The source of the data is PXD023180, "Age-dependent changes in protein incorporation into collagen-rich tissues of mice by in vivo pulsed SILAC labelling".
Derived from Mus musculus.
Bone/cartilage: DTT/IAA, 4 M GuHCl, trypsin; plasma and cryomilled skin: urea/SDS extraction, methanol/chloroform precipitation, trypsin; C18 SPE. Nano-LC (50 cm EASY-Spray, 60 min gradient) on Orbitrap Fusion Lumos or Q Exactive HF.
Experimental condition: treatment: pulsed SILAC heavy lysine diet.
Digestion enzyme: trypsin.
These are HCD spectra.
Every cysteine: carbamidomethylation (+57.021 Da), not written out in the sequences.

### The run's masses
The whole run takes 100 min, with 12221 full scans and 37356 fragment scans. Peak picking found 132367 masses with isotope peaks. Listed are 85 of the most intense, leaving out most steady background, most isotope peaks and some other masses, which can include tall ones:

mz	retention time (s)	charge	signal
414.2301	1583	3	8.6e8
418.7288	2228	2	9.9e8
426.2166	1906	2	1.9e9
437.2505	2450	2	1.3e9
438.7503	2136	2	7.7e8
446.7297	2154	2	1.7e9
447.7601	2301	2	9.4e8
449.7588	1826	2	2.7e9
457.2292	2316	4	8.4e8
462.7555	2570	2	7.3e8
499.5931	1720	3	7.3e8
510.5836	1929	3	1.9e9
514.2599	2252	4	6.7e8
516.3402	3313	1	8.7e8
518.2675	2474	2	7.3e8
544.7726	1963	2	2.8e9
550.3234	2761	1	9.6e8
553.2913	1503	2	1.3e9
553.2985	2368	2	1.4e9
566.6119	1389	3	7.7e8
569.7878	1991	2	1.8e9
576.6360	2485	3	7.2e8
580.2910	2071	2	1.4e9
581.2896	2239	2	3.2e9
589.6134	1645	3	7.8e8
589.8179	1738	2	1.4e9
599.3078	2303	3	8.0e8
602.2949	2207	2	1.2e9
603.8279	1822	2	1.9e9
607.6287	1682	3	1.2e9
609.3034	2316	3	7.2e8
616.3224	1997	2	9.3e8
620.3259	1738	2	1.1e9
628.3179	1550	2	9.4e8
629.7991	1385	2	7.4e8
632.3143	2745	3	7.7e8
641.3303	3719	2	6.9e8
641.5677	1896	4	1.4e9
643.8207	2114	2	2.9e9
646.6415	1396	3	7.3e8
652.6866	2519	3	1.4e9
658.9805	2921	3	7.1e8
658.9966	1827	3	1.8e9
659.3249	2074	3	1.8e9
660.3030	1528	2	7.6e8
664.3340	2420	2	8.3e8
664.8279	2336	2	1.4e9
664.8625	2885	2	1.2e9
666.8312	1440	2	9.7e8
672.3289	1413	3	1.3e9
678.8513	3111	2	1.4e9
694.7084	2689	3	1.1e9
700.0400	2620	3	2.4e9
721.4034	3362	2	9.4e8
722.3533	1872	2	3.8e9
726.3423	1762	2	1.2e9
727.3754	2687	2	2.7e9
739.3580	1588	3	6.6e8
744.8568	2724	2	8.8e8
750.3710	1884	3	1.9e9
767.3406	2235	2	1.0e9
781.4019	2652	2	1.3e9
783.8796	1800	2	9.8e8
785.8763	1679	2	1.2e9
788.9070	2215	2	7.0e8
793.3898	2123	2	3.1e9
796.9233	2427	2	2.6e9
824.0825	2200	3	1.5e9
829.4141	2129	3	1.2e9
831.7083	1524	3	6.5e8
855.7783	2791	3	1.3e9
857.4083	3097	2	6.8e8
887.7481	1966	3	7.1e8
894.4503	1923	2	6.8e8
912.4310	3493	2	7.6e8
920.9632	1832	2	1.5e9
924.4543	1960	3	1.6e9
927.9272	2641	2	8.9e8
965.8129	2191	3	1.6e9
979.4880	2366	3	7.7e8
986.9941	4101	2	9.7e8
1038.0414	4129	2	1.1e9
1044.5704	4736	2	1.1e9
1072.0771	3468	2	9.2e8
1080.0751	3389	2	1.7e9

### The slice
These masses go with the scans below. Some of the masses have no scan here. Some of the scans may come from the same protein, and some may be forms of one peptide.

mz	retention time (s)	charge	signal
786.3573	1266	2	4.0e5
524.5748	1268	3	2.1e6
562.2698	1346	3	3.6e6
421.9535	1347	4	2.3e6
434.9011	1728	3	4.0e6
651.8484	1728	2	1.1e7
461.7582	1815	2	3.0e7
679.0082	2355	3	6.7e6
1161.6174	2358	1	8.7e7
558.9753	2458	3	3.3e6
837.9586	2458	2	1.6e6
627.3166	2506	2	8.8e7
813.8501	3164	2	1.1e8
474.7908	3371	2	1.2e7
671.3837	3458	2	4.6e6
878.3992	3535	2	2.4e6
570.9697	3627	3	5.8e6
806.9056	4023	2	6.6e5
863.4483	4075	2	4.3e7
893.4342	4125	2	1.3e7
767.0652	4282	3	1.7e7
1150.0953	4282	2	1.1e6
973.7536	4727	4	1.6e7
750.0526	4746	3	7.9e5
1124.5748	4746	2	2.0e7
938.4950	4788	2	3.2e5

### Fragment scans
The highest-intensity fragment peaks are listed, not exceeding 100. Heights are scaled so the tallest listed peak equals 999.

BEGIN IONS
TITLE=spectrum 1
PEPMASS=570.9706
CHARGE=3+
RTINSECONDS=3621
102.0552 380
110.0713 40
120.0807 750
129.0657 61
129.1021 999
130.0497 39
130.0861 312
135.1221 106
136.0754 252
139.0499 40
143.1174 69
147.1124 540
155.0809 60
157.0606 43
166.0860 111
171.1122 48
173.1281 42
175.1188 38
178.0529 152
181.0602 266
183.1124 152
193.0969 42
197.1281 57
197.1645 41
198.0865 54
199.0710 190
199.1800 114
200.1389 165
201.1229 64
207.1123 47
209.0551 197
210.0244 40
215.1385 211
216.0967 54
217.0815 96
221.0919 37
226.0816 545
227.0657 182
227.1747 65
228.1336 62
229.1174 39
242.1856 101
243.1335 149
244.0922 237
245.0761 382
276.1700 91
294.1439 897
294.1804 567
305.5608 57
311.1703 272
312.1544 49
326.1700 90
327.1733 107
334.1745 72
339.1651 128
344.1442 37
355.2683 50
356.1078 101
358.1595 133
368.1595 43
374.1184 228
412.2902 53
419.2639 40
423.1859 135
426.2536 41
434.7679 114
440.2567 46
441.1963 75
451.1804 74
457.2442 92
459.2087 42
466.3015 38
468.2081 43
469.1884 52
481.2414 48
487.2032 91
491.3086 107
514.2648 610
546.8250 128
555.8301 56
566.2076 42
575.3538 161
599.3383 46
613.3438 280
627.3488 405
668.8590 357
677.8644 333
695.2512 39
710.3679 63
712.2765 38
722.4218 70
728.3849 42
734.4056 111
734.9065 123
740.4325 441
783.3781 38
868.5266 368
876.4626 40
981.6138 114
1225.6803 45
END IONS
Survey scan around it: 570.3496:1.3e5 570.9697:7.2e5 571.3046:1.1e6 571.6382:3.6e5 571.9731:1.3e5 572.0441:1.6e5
Peptide: ENIEDEIKLIGYFK (high, 99%)
From: Calsequestrin-1 (Casq1, O09165)
Labelled peaks: a1 = 102.06, imm. F = 120.08, y1-18 = 129.10, y1-17 = 130.09, imm. Y = 136.08, internal IG-28 = 143.12, y1 = 147.11, internal IG = 171.11, internal GY-28 = 193.10, internal LI-28 = 199.18, internal NI-28 = 200.14, internal IE-28 = 215.14, a2 = 216.10, internal ED-28 = 217.08, internal GY = 221.09, b2-18 = 226.08, b2-17 = 227.07, internal LI = 227.17, internal NI = 228.13, internal IK = 242.19, internal IE = 243.13, b2 = 244.09, internal ED = 245.08, y2-18 = 276.17, y2 = 294.18, internal IGY = 334.17, b3-18 = 339.17, internal IKL = 355.27, internal EDE-18 = 356.11, internal IED = 358.16, internal GYF = 368.16, internal EDE = 374.12, internal KLIG = 412.29, y7-17^2 = 426.25, y7^2 = 434.77, y3 = 457.24, b4-18 = 468.21, b4-17 = 469.19, internal IGYF = 481.24, internal IEDE = 487.20, y8^2 = 491.31, y4 = 514.26, y9-18^2 = 546.83, y9^2 = 555.83, y10^2 = 613.34, y5 = 627.35, y11-18^2 = 668.86, y11^2 = 677.86, b6-18 = 712.28, y12^2 = 734.41, y12^2 isotope = 734.91, y6 = 740.43, y7 = 868.53, y8 = 981.61, y10 = 1225.68

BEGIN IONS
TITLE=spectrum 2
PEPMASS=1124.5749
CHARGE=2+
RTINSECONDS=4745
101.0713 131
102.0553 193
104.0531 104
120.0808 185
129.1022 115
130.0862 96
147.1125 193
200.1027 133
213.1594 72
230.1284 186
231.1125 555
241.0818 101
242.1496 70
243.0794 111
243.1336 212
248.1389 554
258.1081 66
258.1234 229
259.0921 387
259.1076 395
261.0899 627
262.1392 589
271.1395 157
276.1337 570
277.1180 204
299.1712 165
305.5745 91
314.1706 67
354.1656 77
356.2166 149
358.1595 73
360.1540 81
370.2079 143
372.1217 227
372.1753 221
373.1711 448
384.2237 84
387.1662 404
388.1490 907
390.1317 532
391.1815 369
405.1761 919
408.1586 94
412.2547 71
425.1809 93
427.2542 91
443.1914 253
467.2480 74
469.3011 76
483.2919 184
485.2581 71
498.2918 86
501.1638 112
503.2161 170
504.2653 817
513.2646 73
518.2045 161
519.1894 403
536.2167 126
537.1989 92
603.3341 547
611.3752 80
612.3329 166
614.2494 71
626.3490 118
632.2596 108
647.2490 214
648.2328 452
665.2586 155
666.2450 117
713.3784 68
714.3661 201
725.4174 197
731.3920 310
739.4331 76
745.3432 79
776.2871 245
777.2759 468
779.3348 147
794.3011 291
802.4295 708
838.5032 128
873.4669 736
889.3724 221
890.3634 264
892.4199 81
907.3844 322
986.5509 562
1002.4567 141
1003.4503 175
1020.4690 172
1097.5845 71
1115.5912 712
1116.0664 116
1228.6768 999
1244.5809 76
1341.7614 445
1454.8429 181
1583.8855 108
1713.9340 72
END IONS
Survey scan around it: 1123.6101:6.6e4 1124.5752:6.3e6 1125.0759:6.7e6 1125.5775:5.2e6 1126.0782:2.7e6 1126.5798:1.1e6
Peptide: QFEMEELILELAAQVLEDK (high, 99%)
From: Calsequestrin-1 (Casq1, O09165)
Labelled peaks: a1 = 101.07, imm. E = 102.06, imm. M = 104.05, imm. F = 120.08, y1-18 = 129.10, y1-17 = 130.09, y1 = 147.11, internal AQ = 200.10, internal VL = 213.16, internal EE-18 = 241.08, internal EM-18 = 243.08, internal EL = 243.13, a2 = 248.14, b2-18 = 258.12, internal EE = 259.09, b2-17 = 259.11, internal EM = 261.09, y2 = 262.14, internal AAQ = 271.14, b2 = 276.13, internal FE = 277.12, internal AQV = 299.17, internal ELA = 314.17, internal EEL-18 = 354.17, internal ELI = 356.22, internal LED = 358.16, internal AAQV = 370.21, internal EME-18 = 372.12, internal EEL = 372.18, y3-18 = 373.17, internal LAAQ = 384.22, b3-18 = 387.17, b3-17 = 388.15, internal EME = 390.13, y3 = 391.18, b3 = 405.18, internal FEM = 408.16, internal AQVL = 412.25, internal LELA = 427.25, internal ELIL = 469.30, internal EELI = 485.26, internal MEEL = 503.22, y4 = 504.27, b4-18 = 518.20, b4-17 = 519.19, b4 = 536.22, internal FEME = 537.20, y5 = 603.33, b5-18 = 647.25, b5-17 = 648.23, b5 = 665.26, y6-18 = 713.38, y6-17 = 714.37, y6 = 731.39, b6-18 = 776.29, b6-17 = 777.28, b6 = 794.30, y7 = 802.43, y8 = 873.47, b7-18 = 889.37, b7-17 = 890.36, b7 = 907.38, y9 = 986.55, b8-18 = 1002.46, b8-17 = 1003.45, b8 = 1020.47, y10-18 = 1097.58, y10 = 1115.59, precursor-17^2 = 1116.07, y11 = 1228.68, b10-18 = 1244.58, y12 = 1341.76, y13 = 1454.84, y14 = 1583.89

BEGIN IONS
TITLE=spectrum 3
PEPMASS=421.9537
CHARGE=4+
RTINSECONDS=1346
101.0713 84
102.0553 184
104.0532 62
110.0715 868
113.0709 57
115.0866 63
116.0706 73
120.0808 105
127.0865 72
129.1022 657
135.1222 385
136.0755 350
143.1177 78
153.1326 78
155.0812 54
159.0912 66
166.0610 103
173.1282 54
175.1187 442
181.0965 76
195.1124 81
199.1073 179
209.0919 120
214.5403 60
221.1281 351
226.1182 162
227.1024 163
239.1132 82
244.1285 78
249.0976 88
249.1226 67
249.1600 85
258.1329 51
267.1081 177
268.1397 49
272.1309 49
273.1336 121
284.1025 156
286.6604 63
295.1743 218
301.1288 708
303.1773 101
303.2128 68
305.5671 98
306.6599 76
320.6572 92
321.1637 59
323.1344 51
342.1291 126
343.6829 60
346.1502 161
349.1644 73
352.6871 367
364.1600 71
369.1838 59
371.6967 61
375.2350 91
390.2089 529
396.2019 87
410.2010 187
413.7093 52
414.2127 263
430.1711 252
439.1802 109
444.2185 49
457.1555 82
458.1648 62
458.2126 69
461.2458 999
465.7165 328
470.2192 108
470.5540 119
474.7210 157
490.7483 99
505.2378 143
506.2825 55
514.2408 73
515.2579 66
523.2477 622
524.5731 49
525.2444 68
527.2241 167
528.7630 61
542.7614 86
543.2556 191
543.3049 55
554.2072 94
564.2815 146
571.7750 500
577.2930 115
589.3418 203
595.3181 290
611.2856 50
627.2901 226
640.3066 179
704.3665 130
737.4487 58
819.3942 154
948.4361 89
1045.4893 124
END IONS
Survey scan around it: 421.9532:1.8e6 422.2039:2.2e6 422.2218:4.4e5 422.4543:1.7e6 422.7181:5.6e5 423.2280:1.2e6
Peptide: LYHEPPEDDKASQR (high, 99%)
From: Calsequestrin-1 (Casq1, O09165)
Labelled peaks: imm. Q = 101.07, imm. E = 102.06, imm. H = 110.07, imm. Y = 136.08, y1 = 175.12, internal PP = 195.11, internal EP-28 = 199.11, internal EP-18 = 209.09, internal EP = 227.10, internal HE-28 = 239.11, internal DK = 244.13, internal HE-18 = 249.10, a2 = 249.16, internal HE = 267.11, b4^2 = 272.13, internal YH-28 = 273.13, y5-17^2 = 286.66, y5^2 = 295.17, internal YH = 301.13, y2 = 303.18, b5^2 = 320.66, internal PED = 342.13, y6-18^2 = 343.68, internal HEP-18 = 346.15, y9^3 = 349.16, y6^2 = 352.69, internal HEP = 364.16, b6^2 = 369.18, y3 = 390.21, b3-18 = 396.20, y7^2 = 410.20, b3 = 414.21, internal YHE = 430.17, internal PPED = 439.18, y4-17 = 444.22, internal PEDD = 457.16, y4 = 461.25, y8-18^2 = 465.72, y12^3 = 470.22, y12^3 isotope = 470.55, y8^2 = 474.72, y9-18^2 = 514.24, a4 = 515.26, y9^2 = 523.25, y13^3 = 524.57, b4-18 = 525.24, internal YHEP = 527.22, b4 = 543.26, internal PPEDD = 554.21, y10^2 = 571.78, y5 = 589.34, y11-18^2 = 627.29, b5 = 640.31, y6 = 704.37, y7 = 819.39, y8 = 948.44, y9 = 1045.49

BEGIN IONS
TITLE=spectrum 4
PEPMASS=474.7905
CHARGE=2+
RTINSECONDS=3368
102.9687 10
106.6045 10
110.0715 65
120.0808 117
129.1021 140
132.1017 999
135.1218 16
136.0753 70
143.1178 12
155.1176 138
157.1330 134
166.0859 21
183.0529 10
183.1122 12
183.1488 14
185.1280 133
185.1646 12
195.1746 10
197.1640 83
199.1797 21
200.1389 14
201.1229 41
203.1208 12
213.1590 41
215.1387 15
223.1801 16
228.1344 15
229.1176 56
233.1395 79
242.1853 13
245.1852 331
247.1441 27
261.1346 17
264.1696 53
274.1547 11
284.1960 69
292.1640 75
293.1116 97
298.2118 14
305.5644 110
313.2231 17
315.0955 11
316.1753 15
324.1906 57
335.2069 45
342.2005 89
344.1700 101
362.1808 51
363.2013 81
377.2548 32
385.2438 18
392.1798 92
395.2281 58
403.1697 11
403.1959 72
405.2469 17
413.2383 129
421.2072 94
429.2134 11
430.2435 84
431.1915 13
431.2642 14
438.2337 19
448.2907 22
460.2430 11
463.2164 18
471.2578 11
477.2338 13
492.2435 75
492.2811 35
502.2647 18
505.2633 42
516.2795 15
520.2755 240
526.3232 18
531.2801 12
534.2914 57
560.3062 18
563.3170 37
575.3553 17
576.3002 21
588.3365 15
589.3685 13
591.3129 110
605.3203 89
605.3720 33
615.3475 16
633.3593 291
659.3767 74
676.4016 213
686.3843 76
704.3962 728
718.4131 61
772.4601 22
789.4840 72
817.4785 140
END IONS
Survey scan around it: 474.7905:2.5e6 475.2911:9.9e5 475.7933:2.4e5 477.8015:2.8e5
Peptide: KYEVLALL (high, 99%)
From: Calsequestrin-1 (Casq1, O09165)
Labelled peaks: y1 = 132.10, imm. Y = 136.08, internal LA-28 = 157.13, internal LA = 185.13, internal VL-28 = 185.16, internal EV-28 = 201.12, internal VL = 213.16, internal EV = 229.12, y2 = 245.19, a2 = 264.17, b2-18 = 274.15, internal VLA = 284.20, b2 = 292.16, internal YE = 293.11, y3-18 = 298.21, internal EVL-18 = 324.19, internal EVL = 342.20, internal YEV = 392.18, b3-18 = 403.20, internal EVLA = 413.24, b3 = 421.21, a4 = 492.28, b4-18 = 502.26, internal YEVL = 505.26, b4 = 520.28, b5-18 = 615.35, b5 = 633.36, a6 = 676.40, b6-18 = 686.38, b6 = 704.40, a7 = 789.48, b7 = 817.48

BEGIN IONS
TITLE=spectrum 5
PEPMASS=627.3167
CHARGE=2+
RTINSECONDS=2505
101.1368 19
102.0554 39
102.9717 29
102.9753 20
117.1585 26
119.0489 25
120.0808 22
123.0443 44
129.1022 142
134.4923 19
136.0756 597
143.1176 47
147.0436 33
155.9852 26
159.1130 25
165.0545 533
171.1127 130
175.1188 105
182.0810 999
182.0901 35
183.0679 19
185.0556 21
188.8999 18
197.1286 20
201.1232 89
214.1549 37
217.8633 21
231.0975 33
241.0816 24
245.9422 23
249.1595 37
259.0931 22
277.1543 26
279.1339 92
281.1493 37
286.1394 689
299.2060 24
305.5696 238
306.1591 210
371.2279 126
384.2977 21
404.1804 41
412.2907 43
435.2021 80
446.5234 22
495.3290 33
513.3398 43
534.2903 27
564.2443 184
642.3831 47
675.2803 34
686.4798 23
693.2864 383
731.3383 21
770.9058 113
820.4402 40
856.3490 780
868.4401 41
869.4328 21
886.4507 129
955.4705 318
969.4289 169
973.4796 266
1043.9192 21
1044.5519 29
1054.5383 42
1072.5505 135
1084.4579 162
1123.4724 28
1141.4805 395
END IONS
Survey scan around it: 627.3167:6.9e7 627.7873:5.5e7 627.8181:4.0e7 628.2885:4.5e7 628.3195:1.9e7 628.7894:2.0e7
Peptide: KLGLTEEDSVY (high, 99%)
From: Calsequestrin-1 (Casq1, O09165)
Labelled peaks: imm. E = 102.06, imm. Y = 136.08, y1 = 182.08, y2 = 281.15, b3 = 299.21, a4 = 384.30, b4 = 412.29, b5-18 = 495.33, b5 = 513.34, b6 = 642.38, b8-18 = 868.44, b8-17 = 869.43, b8 = 886.45, b9-18 = 955.47, b9 = 973.48, a10 = 1044.55, b10-18 = 1054.54, b10 = 1072.55

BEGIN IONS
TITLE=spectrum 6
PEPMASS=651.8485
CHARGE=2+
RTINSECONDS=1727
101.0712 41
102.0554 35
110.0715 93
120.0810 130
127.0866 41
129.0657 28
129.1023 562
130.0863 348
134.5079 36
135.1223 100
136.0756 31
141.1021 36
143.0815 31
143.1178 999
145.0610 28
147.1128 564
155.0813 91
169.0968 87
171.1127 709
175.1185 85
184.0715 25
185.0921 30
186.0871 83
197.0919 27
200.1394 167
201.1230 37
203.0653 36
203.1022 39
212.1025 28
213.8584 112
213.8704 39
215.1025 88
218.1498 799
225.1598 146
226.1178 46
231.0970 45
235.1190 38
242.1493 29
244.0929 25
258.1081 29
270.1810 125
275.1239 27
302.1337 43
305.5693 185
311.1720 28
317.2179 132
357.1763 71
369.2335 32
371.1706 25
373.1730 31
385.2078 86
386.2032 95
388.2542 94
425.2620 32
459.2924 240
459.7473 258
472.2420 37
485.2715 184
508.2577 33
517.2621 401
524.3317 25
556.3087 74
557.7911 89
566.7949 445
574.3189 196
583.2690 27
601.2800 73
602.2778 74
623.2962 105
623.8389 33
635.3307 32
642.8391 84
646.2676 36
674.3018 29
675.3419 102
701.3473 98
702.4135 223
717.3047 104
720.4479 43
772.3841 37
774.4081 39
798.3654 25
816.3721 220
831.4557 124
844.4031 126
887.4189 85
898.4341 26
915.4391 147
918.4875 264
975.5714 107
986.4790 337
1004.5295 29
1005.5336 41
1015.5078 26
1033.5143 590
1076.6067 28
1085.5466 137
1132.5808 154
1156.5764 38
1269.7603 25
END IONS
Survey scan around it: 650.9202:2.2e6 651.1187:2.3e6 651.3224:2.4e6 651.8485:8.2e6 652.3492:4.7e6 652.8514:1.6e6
Peptide: GLVDSEKDAAVAK (high, 99%)
From: Calsequestrin-1 (Casq1, O09165)
Labelled peaks: imm. E = 102.06, y1-18 = 129.10, y1-17 = 130.09, internal AA = 143.08, a2 = 143.12, y1 = 147.11, b2 = 171.11, y2-18 = 200.14, y2-17 = 201.12, internal DS = 203.07, internal VD = 215.10, y2 = 218.15, internal AAV = 242.15, internal DAA = 258.11, b3 = 270.18, internal VDS = 302.13, y3 = 317.22, internal DAAV = 357.18, internal EKD = 373.17, b4 = 385.21, internal KDAA = 386.20, y4 = 388.25, y5 = 459.29, y9^2 = 459.75, b5 = 472.24, y10-18^2 = 508.26, y10^2 = 517.26, y6-18 = 556.31, y11-18^2 = 557.79, y11^2 = 566.79, y6 = 574.32, b6-18 = 583.27, b6 = 601.28, precursor-18^2 = 642.84, y7 = 702.41, y8 = 831.46, b8 = 844.40, b9 = 915.44, y9 = 918.49, b10 = 986.48, y10-18 = 1015.51, y10 = 1033.51, b11 = 1085.55, y11 = 1132.58, b12 = 1156.58

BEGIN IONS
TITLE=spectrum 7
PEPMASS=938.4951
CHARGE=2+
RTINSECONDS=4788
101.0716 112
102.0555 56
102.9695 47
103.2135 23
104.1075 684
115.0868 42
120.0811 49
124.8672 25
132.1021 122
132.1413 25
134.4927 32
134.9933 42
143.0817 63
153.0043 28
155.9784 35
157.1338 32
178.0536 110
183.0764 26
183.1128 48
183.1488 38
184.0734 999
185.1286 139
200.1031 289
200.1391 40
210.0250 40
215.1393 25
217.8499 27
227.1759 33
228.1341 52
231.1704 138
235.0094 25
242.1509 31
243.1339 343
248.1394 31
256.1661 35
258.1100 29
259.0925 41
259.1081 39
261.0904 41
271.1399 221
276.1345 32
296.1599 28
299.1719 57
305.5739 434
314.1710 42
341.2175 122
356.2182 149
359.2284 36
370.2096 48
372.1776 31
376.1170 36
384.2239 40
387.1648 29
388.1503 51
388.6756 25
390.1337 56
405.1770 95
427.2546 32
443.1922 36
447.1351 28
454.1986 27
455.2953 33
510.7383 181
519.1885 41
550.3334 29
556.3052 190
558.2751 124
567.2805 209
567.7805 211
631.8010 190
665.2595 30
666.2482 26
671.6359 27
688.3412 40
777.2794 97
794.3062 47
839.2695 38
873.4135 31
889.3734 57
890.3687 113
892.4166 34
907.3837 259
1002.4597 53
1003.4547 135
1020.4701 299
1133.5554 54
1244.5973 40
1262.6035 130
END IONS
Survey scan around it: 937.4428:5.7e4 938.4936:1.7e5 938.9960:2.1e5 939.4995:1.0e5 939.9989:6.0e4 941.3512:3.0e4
Relative to scan 2, the neutral mass is about 372.16 Da lighter. Shared peaks include that scan's b2, b3, b5, b6, b7 and b8. Shifted by that mass: that scan's y4 to 132.10 (y1 here), y5 to 231.17 (y2 here), y6 to 359.23 (y3 here).
Peptide: QFEMEELILELAAQVL (high, 99%)
From: Calsequestrin-1 (Casq1, O09165)
Labelled peaks: a1 = 101.07, imm. E = 102.06, imm. F = 120.08, y1 = 132.10, y2 = 231.17, a2 = 248.14, internal LAA = 256.17, b2-17 = 259.11, internal AAQ = 271.14, b2 = 276.13, internal ELA-18 = 296.16, internal AQV = 299.17, internal ELA = 314.17, y3-18 = 341.22, internal ELI = 356.22, y3 = 359.23, internal AAQV = 370.21, internal EEL = 372.18, internal LAAQ = 384.22, b3-18 = 387.16, b3-17 = 388.15, internal EME = 390.13, b3 = 405.18, internal LELA = 427.25, b4-17 = 519.19, b5 = 665.26, b6-17 = 777.28, b6 = 794.31, b7-18 = 889.37, b7-17 = 890.37, b7 = 907.38, b8-18 = 1002.46, b8 = 1020.47, b9 = 1133.56, b10-18 = 1244.60, b10 = 1262.60

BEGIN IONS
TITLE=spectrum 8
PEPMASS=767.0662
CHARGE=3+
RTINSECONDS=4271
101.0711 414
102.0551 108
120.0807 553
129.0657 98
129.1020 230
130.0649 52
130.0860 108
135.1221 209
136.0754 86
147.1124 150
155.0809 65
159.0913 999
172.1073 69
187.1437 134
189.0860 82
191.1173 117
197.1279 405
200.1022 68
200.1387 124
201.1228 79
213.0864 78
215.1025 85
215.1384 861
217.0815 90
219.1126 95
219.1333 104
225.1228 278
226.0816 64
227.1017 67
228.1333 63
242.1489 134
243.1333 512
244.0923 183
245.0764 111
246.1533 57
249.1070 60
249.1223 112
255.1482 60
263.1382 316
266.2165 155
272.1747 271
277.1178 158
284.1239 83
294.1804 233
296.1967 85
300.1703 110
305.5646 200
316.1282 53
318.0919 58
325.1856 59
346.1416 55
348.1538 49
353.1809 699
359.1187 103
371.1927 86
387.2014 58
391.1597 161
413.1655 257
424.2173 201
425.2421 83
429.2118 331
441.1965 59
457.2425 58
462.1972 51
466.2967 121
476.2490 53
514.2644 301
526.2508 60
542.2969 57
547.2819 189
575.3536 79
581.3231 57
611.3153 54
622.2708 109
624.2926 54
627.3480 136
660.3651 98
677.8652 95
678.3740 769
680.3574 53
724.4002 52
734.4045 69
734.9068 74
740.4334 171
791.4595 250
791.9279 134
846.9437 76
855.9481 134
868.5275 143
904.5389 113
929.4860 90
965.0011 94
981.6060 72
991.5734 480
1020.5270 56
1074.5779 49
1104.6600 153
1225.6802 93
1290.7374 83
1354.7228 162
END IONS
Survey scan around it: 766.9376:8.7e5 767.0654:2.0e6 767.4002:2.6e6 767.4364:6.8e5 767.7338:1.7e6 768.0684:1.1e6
Relative to scan 1, this peptide measures about 588.29 Da heavier. Shared peaks include that scan's y4, y5, y6, y7, y8, y10, y11^2 and y12^2.
Peptide: ELQAFENIEDEIKLIGYFK (high, 99%)
From: Calsequestrin-1 (Casq1, O09165)
Labelled peaks: imm. Q = 101.07, a1 = 102.06, imm. F = 120.08, y1-18 = 129.10, y1-17 = 130.09, imm. Y = 136.08, y1 = 147.11, a2 = 215.14, b2-18 = 225.12, b2 = 243.13, y4-17^2 = 249.12, y2 = 294.18, internal AFE = 348.15, b3-18 = 353.18, b3 = 371.19, internal FEN = 391.16, b4-18 = 424.22, y3 = 457.24, internal AFEN = 462.20, y4 = 514.26, y5 = 627.35, y11^2 = 677.87, y12^2 = 734.40, y12^2 isotope = 734.91, y6 = 740.43, y14-18^2 = 846.94, y14^2 = 855.95, y7 = 868.53, y15^2 = 929.49, y16^2 = 965.00, y8 = 981.61, y10 = 1225.68, y11 = 1354.72

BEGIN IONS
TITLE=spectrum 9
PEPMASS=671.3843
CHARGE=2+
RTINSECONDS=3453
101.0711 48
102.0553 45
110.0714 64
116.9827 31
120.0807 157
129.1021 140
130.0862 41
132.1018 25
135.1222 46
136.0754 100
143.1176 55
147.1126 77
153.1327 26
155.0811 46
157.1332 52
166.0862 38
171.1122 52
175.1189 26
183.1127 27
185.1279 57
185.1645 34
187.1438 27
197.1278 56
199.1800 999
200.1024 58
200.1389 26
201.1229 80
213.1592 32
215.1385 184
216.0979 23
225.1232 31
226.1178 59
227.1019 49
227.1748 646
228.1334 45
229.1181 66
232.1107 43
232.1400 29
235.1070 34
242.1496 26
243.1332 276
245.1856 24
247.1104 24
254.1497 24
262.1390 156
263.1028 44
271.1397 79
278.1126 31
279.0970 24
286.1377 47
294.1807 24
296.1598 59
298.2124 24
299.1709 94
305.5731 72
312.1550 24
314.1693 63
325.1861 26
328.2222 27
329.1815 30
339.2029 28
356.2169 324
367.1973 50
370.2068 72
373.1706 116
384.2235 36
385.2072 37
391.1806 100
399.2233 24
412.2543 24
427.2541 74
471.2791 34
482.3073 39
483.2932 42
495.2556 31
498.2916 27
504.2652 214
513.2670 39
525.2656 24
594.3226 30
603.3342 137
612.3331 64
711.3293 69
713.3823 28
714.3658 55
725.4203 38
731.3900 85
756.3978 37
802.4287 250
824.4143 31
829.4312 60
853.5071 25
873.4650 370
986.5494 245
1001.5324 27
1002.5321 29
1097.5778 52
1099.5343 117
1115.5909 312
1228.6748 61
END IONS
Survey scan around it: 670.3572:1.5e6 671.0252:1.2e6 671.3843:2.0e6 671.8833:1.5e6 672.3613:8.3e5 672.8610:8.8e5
Against scan 2, the neutral mass is about 906.38 Da lighter. Shared peaks include scan 2's y4, y5, y6, y7, y8, y9, y10 and y11.
Peptide: ILELAAQVLEDK (high, 99%)
From: Calsequestrin-1 (Casq1, O09165)
Labelled peaks: imm. Q = 101.07, imm. E = 102.06, y1-18 = 129.10, y1-17 = 130.09, y1 = 147.11, internal LA-28 = 157.13, internal LA = 185.13, internal VL-28 = 185.16, a2 = 199.18, internal AQ = 200.10, internal QV-28 = 200.14, internal VL = 213.16, internal LE-28 = 215.14, internal LE-18 = 225.12, b2 = 227.17, internal QV = 228.13, internal LE = 243.13, y2 = 262.14, internal AAQ = 271.14, internal ELA-18 = 296.16, internal AQV = 299.17, internal ELA = 314.17, a3 = 328.22, b3 = 356.22, internal AAQV = 370.21, y3-18 = 373.17, internal LAAQ = 384.22, internal ELAA = 385.21, y3 = 391.18, internal AQVL = 412.25, internal LELA = 427.25, y4 = 504.27, y5 = 603.33, y6-18 = 713.38, y6-17 = 714.37, y6 = 731.39, y7 = 802.43, y8 = 873.47, y9 = 986.55, y10-18 = 1097.58, y10 = 1115.59, y11 = 1228.67

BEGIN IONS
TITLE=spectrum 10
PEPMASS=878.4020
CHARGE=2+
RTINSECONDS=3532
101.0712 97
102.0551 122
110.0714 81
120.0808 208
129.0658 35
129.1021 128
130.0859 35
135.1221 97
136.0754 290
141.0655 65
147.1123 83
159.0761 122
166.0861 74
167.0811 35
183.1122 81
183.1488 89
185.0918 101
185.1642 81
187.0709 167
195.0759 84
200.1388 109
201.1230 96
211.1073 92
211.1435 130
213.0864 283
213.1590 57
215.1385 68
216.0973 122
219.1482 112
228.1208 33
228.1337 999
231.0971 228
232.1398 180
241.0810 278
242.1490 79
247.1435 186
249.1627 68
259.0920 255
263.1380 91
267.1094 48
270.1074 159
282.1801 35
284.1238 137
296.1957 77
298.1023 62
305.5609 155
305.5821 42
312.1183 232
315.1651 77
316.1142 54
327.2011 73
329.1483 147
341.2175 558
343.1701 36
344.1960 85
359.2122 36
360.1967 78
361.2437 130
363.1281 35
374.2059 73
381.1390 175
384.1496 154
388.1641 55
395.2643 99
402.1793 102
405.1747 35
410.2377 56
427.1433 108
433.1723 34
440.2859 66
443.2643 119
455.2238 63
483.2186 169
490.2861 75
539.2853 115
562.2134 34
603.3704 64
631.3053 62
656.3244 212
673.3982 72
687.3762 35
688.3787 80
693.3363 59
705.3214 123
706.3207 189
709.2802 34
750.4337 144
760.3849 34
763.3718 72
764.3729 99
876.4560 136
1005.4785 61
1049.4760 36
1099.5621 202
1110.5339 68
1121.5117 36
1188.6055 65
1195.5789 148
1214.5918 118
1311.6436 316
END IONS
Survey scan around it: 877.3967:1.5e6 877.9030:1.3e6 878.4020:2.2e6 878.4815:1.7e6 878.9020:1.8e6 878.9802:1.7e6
Peptide: EEADPDGYEFLETLK (high, 99%)
From: Calsequestrin-1 (Casq1, O09165)
Labelled peaks: a1 = 102.06, imm. F = 120.08, y1-18 = 129.10, y1-17 = 130.09, imm. Y = 136.08, y1 = 147.11, a2 = 231.10, b2-18 = 241.08, b2 = 259.09, internal PDG = 270.11, internal ADP = 284.12, internal EAD-18 = 298.10, b3-18 = 312.12, internal EAD = 316.11, y3 = 361.24, b4-18 = 427.14, internal PDGY = 433.17, y4 = 490.29, internal PDGYE = 562.21, y5 = 603.37, y11^2 = 656.32, y12-17^2 = 705.32, internal PDGYEF = 709.28, y6 = 750.43, y9 = 1099.56, y10 = 1214.59, y11 = 1311.64

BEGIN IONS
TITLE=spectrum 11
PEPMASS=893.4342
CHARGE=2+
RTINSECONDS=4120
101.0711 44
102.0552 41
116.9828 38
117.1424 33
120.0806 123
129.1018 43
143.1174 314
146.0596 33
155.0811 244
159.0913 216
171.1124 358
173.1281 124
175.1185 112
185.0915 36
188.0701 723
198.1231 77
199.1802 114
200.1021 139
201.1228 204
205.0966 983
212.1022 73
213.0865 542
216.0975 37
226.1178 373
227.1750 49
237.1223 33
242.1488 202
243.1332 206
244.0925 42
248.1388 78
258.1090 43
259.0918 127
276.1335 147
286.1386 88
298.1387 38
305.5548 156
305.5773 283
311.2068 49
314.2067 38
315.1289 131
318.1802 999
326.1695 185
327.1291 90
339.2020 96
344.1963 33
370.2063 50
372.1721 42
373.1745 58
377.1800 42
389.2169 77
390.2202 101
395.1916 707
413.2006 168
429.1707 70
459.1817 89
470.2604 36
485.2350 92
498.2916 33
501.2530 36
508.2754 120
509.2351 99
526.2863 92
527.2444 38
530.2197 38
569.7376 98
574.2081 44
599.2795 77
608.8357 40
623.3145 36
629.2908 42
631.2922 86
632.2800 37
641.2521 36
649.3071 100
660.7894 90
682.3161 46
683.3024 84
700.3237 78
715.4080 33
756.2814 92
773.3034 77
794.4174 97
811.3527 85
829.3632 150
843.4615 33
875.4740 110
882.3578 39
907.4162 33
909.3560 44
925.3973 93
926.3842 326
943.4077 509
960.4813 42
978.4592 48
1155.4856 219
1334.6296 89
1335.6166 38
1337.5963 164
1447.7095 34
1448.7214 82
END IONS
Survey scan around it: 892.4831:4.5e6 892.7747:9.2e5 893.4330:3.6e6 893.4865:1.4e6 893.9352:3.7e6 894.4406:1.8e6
Peptide: AVAQDNTENPDLSIIW (high, 99%)
From: Calsequestrin-1 (Casq1, O09165)
Labelled peaks: imm. Q = 101.07, imm. E = 102.06, a2 = 143.12, imm. W = 159.09, b2 = 171.11, y1 = 205.10, b3 = 242.15, internal LSI = 314.21, internal AQD = 315.13, y2 = 318.18, internal PDL = 326.17, internal NPD = 327.13, b4 = 370.21, internal PDLS = 413.20, internal AQDN = 429.17, internal QDNT = 459.18, b5 = 485.24, internal PDLSI = 526.29, b6 = 599.28, b7-18 = 682.32, b7-17 = 683.30, b7 = 700.32, b8-18 = 811.35, b8 = 829.36, y7 = 843.46, b9-18 = 925.40, b9-17 = 926.38, b9 = 943.41, b11 = 1155.49, b13-18 = 1337.60

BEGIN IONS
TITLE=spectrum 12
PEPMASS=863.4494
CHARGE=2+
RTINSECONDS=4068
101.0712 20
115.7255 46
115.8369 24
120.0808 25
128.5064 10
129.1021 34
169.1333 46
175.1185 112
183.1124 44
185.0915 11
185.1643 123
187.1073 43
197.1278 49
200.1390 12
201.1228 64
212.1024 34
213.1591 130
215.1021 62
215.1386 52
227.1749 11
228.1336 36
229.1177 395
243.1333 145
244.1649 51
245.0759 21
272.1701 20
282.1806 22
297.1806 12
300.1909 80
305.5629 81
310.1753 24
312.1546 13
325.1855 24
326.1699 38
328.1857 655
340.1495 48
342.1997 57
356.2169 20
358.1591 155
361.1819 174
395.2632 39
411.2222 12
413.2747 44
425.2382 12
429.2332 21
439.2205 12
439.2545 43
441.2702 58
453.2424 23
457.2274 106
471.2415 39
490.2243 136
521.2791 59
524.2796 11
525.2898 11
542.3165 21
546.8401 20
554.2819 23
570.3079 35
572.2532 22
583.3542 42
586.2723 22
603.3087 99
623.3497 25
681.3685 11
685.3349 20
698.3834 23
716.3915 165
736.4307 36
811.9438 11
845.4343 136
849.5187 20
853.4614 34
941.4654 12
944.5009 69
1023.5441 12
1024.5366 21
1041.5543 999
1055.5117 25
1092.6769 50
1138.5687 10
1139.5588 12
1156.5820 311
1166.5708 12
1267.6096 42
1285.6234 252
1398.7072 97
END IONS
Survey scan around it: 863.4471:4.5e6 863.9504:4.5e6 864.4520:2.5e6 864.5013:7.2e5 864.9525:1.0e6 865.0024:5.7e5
Peptide: LDVLEDPVELIEGER (high, 99%)
From: Calsequestrin-1 (Casq1, O09165)
Labelled peaks: internal PV-28 = 169.13, y1 = 175.12, internal VL-28 = 185.16, internal DV-28 = 187.11, internal PV = 197.13, a2 = 201.12, internal VL = 213.16, internal DV = 215.10, internal LE-28 = 215.14, internal LI = 227.17, b2 = 229.12, internal LE = 243.13, internal ED = 245.08, a3 = 300.19, b3-18 = 310.18, internal DPV = 312.15, internal PVE = 326.17, b3 = 328.19, internal LED-18 = 340.15, internal VLE = 342.20, internal ELI = 356.22, internal LED = 358.16, y3 = 361.18, a4 = 413.27, internal PVEL = 439.25, b4 = 441.27, internal DVLE = 457.23, y4 = 490.22, y9^2 = 521.28, a5 = 542.32, b5 = 570.31, y5 = 603.31, b6 = 685.33, y6-18 = 698.38, y6 = 716.39, y7 = 845.43, y8 = 944.50, y9-18 = 1023.54, y9-17 = 1024.54, y9 = 1041.55, y10-18 = 1138.57, y10-17 = 1139.56, y10 = 1156.58, y11-18 = 1267.61, y11 = 1285.62, y12 = 1398.71

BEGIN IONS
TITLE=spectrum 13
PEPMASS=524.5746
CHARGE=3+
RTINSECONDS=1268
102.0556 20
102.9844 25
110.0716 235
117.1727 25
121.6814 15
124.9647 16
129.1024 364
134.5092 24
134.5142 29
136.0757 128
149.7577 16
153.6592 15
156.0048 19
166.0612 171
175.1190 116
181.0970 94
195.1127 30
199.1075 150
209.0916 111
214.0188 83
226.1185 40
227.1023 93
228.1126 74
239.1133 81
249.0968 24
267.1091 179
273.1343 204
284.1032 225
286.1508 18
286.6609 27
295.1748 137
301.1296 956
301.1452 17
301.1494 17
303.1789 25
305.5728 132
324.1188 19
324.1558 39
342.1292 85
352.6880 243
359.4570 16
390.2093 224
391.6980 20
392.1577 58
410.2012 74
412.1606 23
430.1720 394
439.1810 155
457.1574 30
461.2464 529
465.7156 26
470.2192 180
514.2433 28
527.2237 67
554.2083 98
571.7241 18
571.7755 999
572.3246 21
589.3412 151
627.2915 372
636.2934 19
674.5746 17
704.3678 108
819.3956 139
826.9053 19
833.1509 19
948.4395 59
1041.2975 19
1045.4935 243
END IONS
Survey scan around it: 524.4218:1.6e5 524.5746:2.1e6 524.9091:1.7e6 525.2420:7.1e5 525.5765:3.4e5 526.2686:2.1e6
Against scan 3, this peptide measures about 113.08 Da lighter. Shared peaks include that scan's y6, y6^2, y7, y7^2, y8, y9, y10^2 and y12^3. Moved by the same mass: that scan's b3 to 301.13 (b2 here), b4 to 430.17 (b3 here), b5 to 527.22 (b4 here).
Peptide: YHEPPEDDKASQR (high, 99%)
From: Calsequestrin-1 (Casq1, O09165)
Labelled peaks: imm. E = 102.06, imm. H = 110.07, imm. Y = 136.08, y1 = 175.12, internal PP = 195.11, internal EP-28 = 199.11, internal EP-18 = 209.09, internal EP = 227.10, internal HE-28 = 239.11, internal HE-18 = 249.10, internal HE = 267.11, a2 = 273.13, y2-17 = 286.15, y5-17^2 = 286.66, y5^2 = 295.17, b2 = 301.13, y2 = 303.18, internal PED-18 = 324.12, internal EPP = 324.16, internal PED = 342.13, y6^2 = 352.69, y3 = 390.21, y7^2 = 410.20, b3-18 = 412.16, b3 = 430.17, internal PPED = 439.18, internal PEDD = 457.16, y4 = 461.25, y8-18^2 = 465.72, y12^3 = 470.22, y9-18^2 = 514.24, b4 = 527.22, internal PPEDD = 554.21, y10^2 = 571.78, y5 = 589.34, y11-18^2 = 627.29, y11^2 = 636.29, y6 = 704.37, y7 = 819.40, y8 = 948.44, y9 = 1045.49

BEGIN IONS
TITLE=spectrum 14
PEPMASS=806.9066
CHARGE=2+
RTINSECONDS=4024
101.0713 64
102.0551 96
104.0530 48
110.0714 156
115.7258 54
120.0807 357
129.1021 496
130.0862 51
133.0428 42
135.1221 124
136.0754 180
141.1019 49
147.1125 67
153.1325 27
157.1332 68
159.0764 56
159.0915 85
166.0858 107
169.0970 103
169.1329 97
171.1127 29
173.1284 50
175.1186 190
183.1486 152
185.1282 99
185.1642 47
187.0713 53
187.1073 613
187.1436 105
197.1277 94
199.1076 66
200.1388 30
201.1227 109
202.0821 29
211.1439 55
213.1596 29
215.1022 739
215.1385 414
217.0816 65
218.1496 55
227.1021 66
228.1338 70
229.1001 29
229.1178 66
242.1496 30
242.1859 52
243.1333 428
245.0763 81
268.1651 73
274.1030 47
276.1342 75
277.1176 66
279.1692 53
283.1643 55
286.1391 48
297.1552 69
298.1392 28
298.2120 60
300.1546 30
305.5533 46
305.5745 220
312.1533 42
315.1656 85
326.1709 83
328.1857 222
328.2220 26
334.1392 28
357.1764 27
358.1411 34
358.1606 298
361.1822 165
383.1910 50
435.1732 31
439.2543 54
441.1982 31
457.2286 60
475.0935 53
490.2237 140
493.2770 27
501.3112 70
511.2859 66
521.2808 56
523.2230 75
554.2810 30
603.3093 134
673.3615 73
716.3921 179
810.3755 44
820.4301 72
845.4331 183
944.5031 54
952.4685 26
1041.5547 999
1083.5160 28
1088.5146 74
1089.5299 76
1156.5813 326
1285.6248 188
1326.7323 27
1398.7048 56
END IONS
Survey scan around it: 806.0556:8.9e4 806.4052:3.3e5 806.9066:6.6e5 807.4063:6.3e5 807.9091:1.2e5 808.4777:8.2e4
Relative to scan 12, this peptide measures about 113.09 Da lighter. Shared peaks include that scan's y6, y7, y8, y9, y9^2, y10, y11 and y12. Shifted by that mass: that scan's b3 to 215.10 (b2 here), b4 to 328.19 (b3 here), b5 to 457.23 (b4 here).
Peptide: DVLEDPVELIEGER (high, 99%)
From: Calsequestrin-1 (Casq1, O09165)
Labelled peaks: imm. E = 102.06, y1 = 175.12, a2 = 187.11, b2 = 215.10, internal IEG = 300.15, internal DPV = 312.15, internal PVE = 326.17, b3 = 328.19, internal LED = 358.16, y3 = 361.18, internal PVEL = 439.25, internal EDPV = 441.20, b4 = 457.23, y4 = 490.22, y9^2 = 521.28, y5 = 603.31, y6 = 716.39, y7 = 845.43, y8 = 944.50, y9 = 1041.55, y10 = 1156.58, y11 = 1285.62, y12 = 1398.70

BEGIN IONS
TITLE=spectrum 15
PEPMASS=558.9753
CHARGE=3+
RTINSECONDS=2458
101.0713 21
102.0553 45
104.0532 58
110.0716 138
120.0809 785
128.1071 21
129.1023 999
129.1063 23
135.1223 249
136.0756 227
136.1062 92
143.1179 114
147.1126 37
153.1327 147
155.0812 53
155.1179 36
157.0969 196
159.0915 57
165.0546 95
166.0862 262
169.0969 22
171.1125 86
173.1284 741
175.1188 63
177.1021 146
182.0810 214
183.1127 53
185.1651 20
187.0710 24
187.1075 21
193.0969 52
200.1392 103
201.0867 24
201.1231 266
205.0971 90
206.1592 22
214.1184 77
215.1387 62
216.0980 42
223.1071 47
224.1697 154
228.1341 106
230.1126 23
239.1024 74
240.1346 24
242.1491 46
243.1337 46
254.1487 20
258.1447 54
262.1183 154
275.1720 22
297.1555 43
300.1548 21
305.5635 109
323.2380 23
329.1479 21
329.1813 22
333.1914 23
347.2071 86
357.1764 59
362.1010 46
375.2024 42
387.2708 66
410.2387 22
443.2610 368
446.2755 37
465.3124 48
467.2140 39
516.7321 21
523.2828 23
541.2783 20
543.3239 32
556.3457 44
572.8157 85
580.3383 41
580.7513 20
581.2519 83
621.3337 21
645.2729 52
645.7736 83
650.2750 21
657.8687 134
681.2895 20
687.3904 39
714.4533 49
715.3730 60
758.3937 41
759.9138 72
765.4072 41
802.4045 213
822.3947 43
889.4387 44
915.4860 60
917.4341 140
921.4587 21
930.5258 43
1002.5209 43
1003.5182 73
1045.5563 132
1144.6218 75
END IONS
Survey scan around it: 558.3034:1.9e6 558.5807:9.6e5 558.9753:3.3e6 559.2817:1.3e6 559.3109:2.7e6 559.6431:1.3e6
Peptide: GVGFGLVDSEK(+6)DAAVAK(+6) (high, 99%)
From: Calsequestrin-1 (Casq1, O09165)
Labelled peaks: imm. E = 102.06, imm. F = 120.08, a2 = 129.10, y1-18 = 135.12, y1-17 = 136.11, y1 = 153.13, b2 = 157.10, y2-18 = 206.16, b3 = 214.12, y2 = 224.17, internal AAV = 242.15, internal GFG = 262.12, y3 = 323.24, internal DAAV = 357.18, internal GFGL = 375.20, y5 = 465.31, y10^2 = 523.28, y11^2 = 572.82, y6 = 580.34, y13^2 = 657.87, y7 = 714.45, y15^2 = 759.91, y9 = 930.53, y10 = 1045.56, y11 = 1144.62

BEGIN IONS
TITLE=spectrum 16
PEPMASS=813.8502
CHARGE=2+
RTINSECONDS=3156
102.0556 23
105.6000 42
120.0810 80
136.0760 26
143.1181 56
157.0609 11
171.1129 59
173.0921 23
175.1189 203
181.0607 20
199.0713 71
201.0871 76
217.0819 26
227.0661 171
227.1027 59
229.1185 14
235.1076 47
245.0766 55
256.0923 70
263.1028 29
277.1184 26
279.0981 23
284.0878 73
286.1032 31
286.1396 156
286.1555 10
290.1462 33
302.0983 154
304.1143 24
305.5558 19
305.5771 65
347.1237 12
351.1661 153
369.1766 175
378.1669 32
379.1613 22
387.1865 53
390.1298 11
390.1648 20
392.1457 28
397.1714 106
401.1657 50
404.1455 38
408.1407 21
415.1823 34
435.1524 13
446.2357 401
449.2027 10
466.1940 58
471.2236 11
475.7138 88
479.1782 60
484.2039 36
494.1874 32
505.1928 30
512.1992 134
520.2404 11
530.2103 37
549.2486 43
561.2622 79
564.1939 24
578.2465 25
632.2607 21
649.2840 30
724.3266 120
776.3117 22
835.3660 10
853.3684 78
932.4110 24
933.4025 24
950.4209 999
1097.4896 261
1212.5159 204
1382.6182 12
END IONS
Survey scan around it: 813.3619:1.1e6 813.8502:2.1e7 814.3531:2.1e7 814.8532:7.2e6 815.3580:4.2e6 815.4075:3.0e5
Peptide: EDGLDFPEYDGVDR (high, 99%)
From: Calsequestrin-1 (Casq1, O09165)
Labelled peaks: a1 = 102.06, imm. F = 120.08, imm. Y = 136.08, internal GL-28 = 143.12, internal GL = 171.11, y1 = 175.12, a2 = 217.08, b2-18 = 227.07, internal PE = 227.10, internal LD = 229.12, internal DF-28 = 235.11, b2 = 245.08, internal DF = 263.10, internal YD = 279.10, b3-18 = 284.09, internal DGL = 286.14, y2 = 290.15, b3 = 302.10, a4 = 387.19, internal EYD-18 = 390.13, internal PEY = 390.16, b4-18 = 397.17, internal DGLD = 401.17, internal EYD = 408.14, b4 = 415.18, y4 = 446.24, y8^2 = 475.71, internal PEYD = 505.19, b5-18 = 512.20, b5 = 530.21, y9^2 = 549.25, y5 = 561.26, y6 = 724.33, y7-18 = 835.37, y7 = 853.37, y8-18 = 932.41, y8-17 = 933.40, y8 = 950.42, y9 = 1097.49, y10 = 1212.52, y12 = 1382.62

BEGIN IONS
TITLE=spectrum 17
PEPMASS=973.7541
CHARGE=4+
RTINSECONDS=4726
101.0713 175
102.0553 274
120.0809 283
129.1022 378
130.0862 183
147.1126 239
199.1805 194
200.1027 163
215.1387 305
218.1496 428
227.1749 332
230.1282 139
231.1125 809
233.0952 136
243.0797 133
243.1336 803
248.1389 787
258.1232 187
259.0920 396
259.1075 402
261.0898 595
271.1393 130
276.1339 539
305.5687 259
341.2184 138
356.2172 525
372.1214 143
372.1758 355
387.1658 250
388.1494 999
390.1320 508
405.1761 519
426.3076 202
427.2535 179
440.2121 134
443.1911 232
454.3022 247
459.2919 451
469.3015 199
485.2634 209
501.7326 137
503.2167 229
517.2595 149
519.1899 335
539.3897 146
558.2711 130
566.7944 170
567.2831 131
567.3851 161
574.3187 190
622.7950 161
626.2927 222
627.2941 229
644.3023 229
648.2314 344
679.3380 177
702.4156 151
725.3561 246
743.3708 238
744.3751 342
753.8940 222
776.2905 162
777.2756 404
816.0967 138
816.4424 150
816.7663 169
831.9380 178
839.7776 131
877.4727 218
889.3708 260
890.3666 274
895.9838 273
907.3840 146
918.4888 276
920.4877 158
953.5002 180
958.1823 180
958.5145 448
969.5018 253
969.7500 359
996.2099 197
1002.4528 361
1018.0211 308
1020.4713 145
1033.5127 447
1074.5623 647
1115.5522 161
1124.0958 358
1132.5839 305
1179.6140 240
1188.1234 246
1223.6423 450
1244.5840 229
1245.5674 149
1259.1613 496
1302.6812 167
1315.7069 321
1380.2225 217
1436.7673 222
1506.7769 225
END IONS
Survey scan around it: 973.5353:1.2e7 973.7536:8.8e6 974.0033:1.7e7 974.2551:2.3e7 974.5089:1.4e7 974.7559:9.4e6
Relative to scan 2, this peptide measures about 1643.85 Da heavier. Recurring here: that scan's b2, b3, b7, b8 and y1.
Peptide: QFEMEELILELAAQVLEDKGVGFGLVDSEKDAAVAK (high, 99%)
From: Calsequestrin-1 (Casq1, O09165)
Labelled peaks: a1 = 101.07, imm. E = 102.06, imm. F = 120.08, y1-18 = 129.10, y1-17 = 130.09, y1 = 147.11, internal LI-28 = 199.18, internal AQ = 200.10, internal EL-28 = 215.14, y2 = 218.15, internal LI = 227.17, internal EM-28 = 233.10, internal EM-18 = 243.08, internal EL = 243.13, a2 = 248.14, b2-18 = 258.12, internal EE = 259.09, b2-17 = 259.11, internal EM = 261.09, internal AAQ = 271.14, b2 = 276.13, internal QVL = 341.22, internal ELI = 356.22, internal EME-18 = 372.12, internal EEL = 372.18, b3-18 = 387.17, b3-17 = 388.15, internal EME = 390.13, b3 = 405.18, internal LELA = 427.25, y5 = 459.29, internal ELIL = 469.30, internal EELI = 485.26, internal MEEL = 503.22, y10^2 = 517.26, b4-17 = 519.19, y11^2 = 566.79, y6 = 574.32, b5-17 = 648.23, y7 = 702.42, y15^2 = 753.89, b6-18 = 776.29, b6-17 = 777.28, y24^3 = 816.10, y17^2 = 831.94, y25^3 = 839.78, y26^3 = 877.47, b7-18 = 889.37, b7-17 = 890.37, y18^2 = 895.98, b7 = 907.38, y9 = 918.49, y27^3 = 920.49, y19^2 = 953.50, y28^3 = 958.18, y28^3 isotope = 958.51, precursor-17^4 = 969.50, precursor-17^4 isotope = 969.75, b8-18 = 1002.45, y20^2 = 1018.02, b8 = 1020.47, y10 = 1033.51, y21^2 = 1074.56, y22^2 = 1124.10, y11 = 1132.58, y23-17^2 = 1179.61, y23^2 = 1188.12, y24^2 = 1223.64, b10-18 = 1244.58, b10-17 = 1245.57, y25^2 = 1259.16, y13 = 1302.68, y26^2 = 1315.71, y27^2 = 1380.22, y28^2 = 1436.77, y15 = 1506.78

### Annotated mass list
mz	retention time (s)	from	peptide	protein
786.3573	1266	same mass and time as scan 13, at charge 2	YHEPPEDDKASQR	Casq1
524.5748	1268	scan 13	YHEPPEDDKASQR	Casq1
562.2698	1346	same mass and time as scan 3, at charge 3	LYHEPPEDDKASQR	Casq1
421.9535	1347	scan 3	LYHEPPEDDKASQR	Casq1
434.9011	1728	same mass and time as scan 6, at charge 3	GLVDSEKDAAVAK	Casq1
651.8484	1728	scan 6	GLVDSEKDAAVAK	Casq1
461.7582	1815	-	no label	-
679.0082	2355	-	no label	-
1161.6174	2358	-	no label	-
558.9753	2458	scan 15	GVGFGLVDSEK(+6)DAAVAK(+6)	Casq1
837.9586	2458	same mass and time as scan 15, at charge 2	GVGFGLVDSEK(+6)DAAVAK(+6)	Casq1
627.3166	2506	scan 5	KLGLTEEDSVY	Casq1
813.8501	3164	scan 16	EDGLDFPEYDGVDR	Casq1
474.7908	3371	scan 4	KYEVLALL	Casq1
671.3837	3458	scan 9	ILELAAQVLEDK	Casq1
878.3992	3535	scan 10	EEADPDGYEFLETLK	Casq1
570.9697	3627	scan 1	ENIEDEIKLIGYFK	Casq1
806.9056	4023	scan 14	DVLEDPVELIEGER	Casq1
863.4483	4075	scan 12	LDVLEDPVELIEGER	Casq1
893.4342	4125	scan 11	AVAQDNTENPDLSIIW	Casq1
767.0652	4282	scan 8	ELQAFENIEDEIKLIGYFK	Casq1
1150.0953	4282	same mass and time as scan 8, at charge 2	ELQAFENIEDEIKLIGYFK	Casq1
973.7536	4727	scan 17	QFEMEELILELAAQVLEDKGVGFGLVDSEKDAAVAK	Casq1
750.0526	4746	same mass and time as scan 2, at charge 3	QFEMEELILELAAQVLEDK	Casq1
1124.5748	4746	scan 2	QFEMEELILELAAQVLEDK	Casq1
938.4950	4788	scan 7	QFEMEELILELAAQVL	Casq1

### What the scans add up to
- Scans 1, 2, 3, 4, 5, 6, 7, 8, 9, 10, 11, 12, 13, 14, 15, 16 and 17: 17 peptides of Calsequestrin-1 (Casq1, O09165). These scans cover residues 35-48, 63-130, 154-187 and 290-320 of its 405 residues.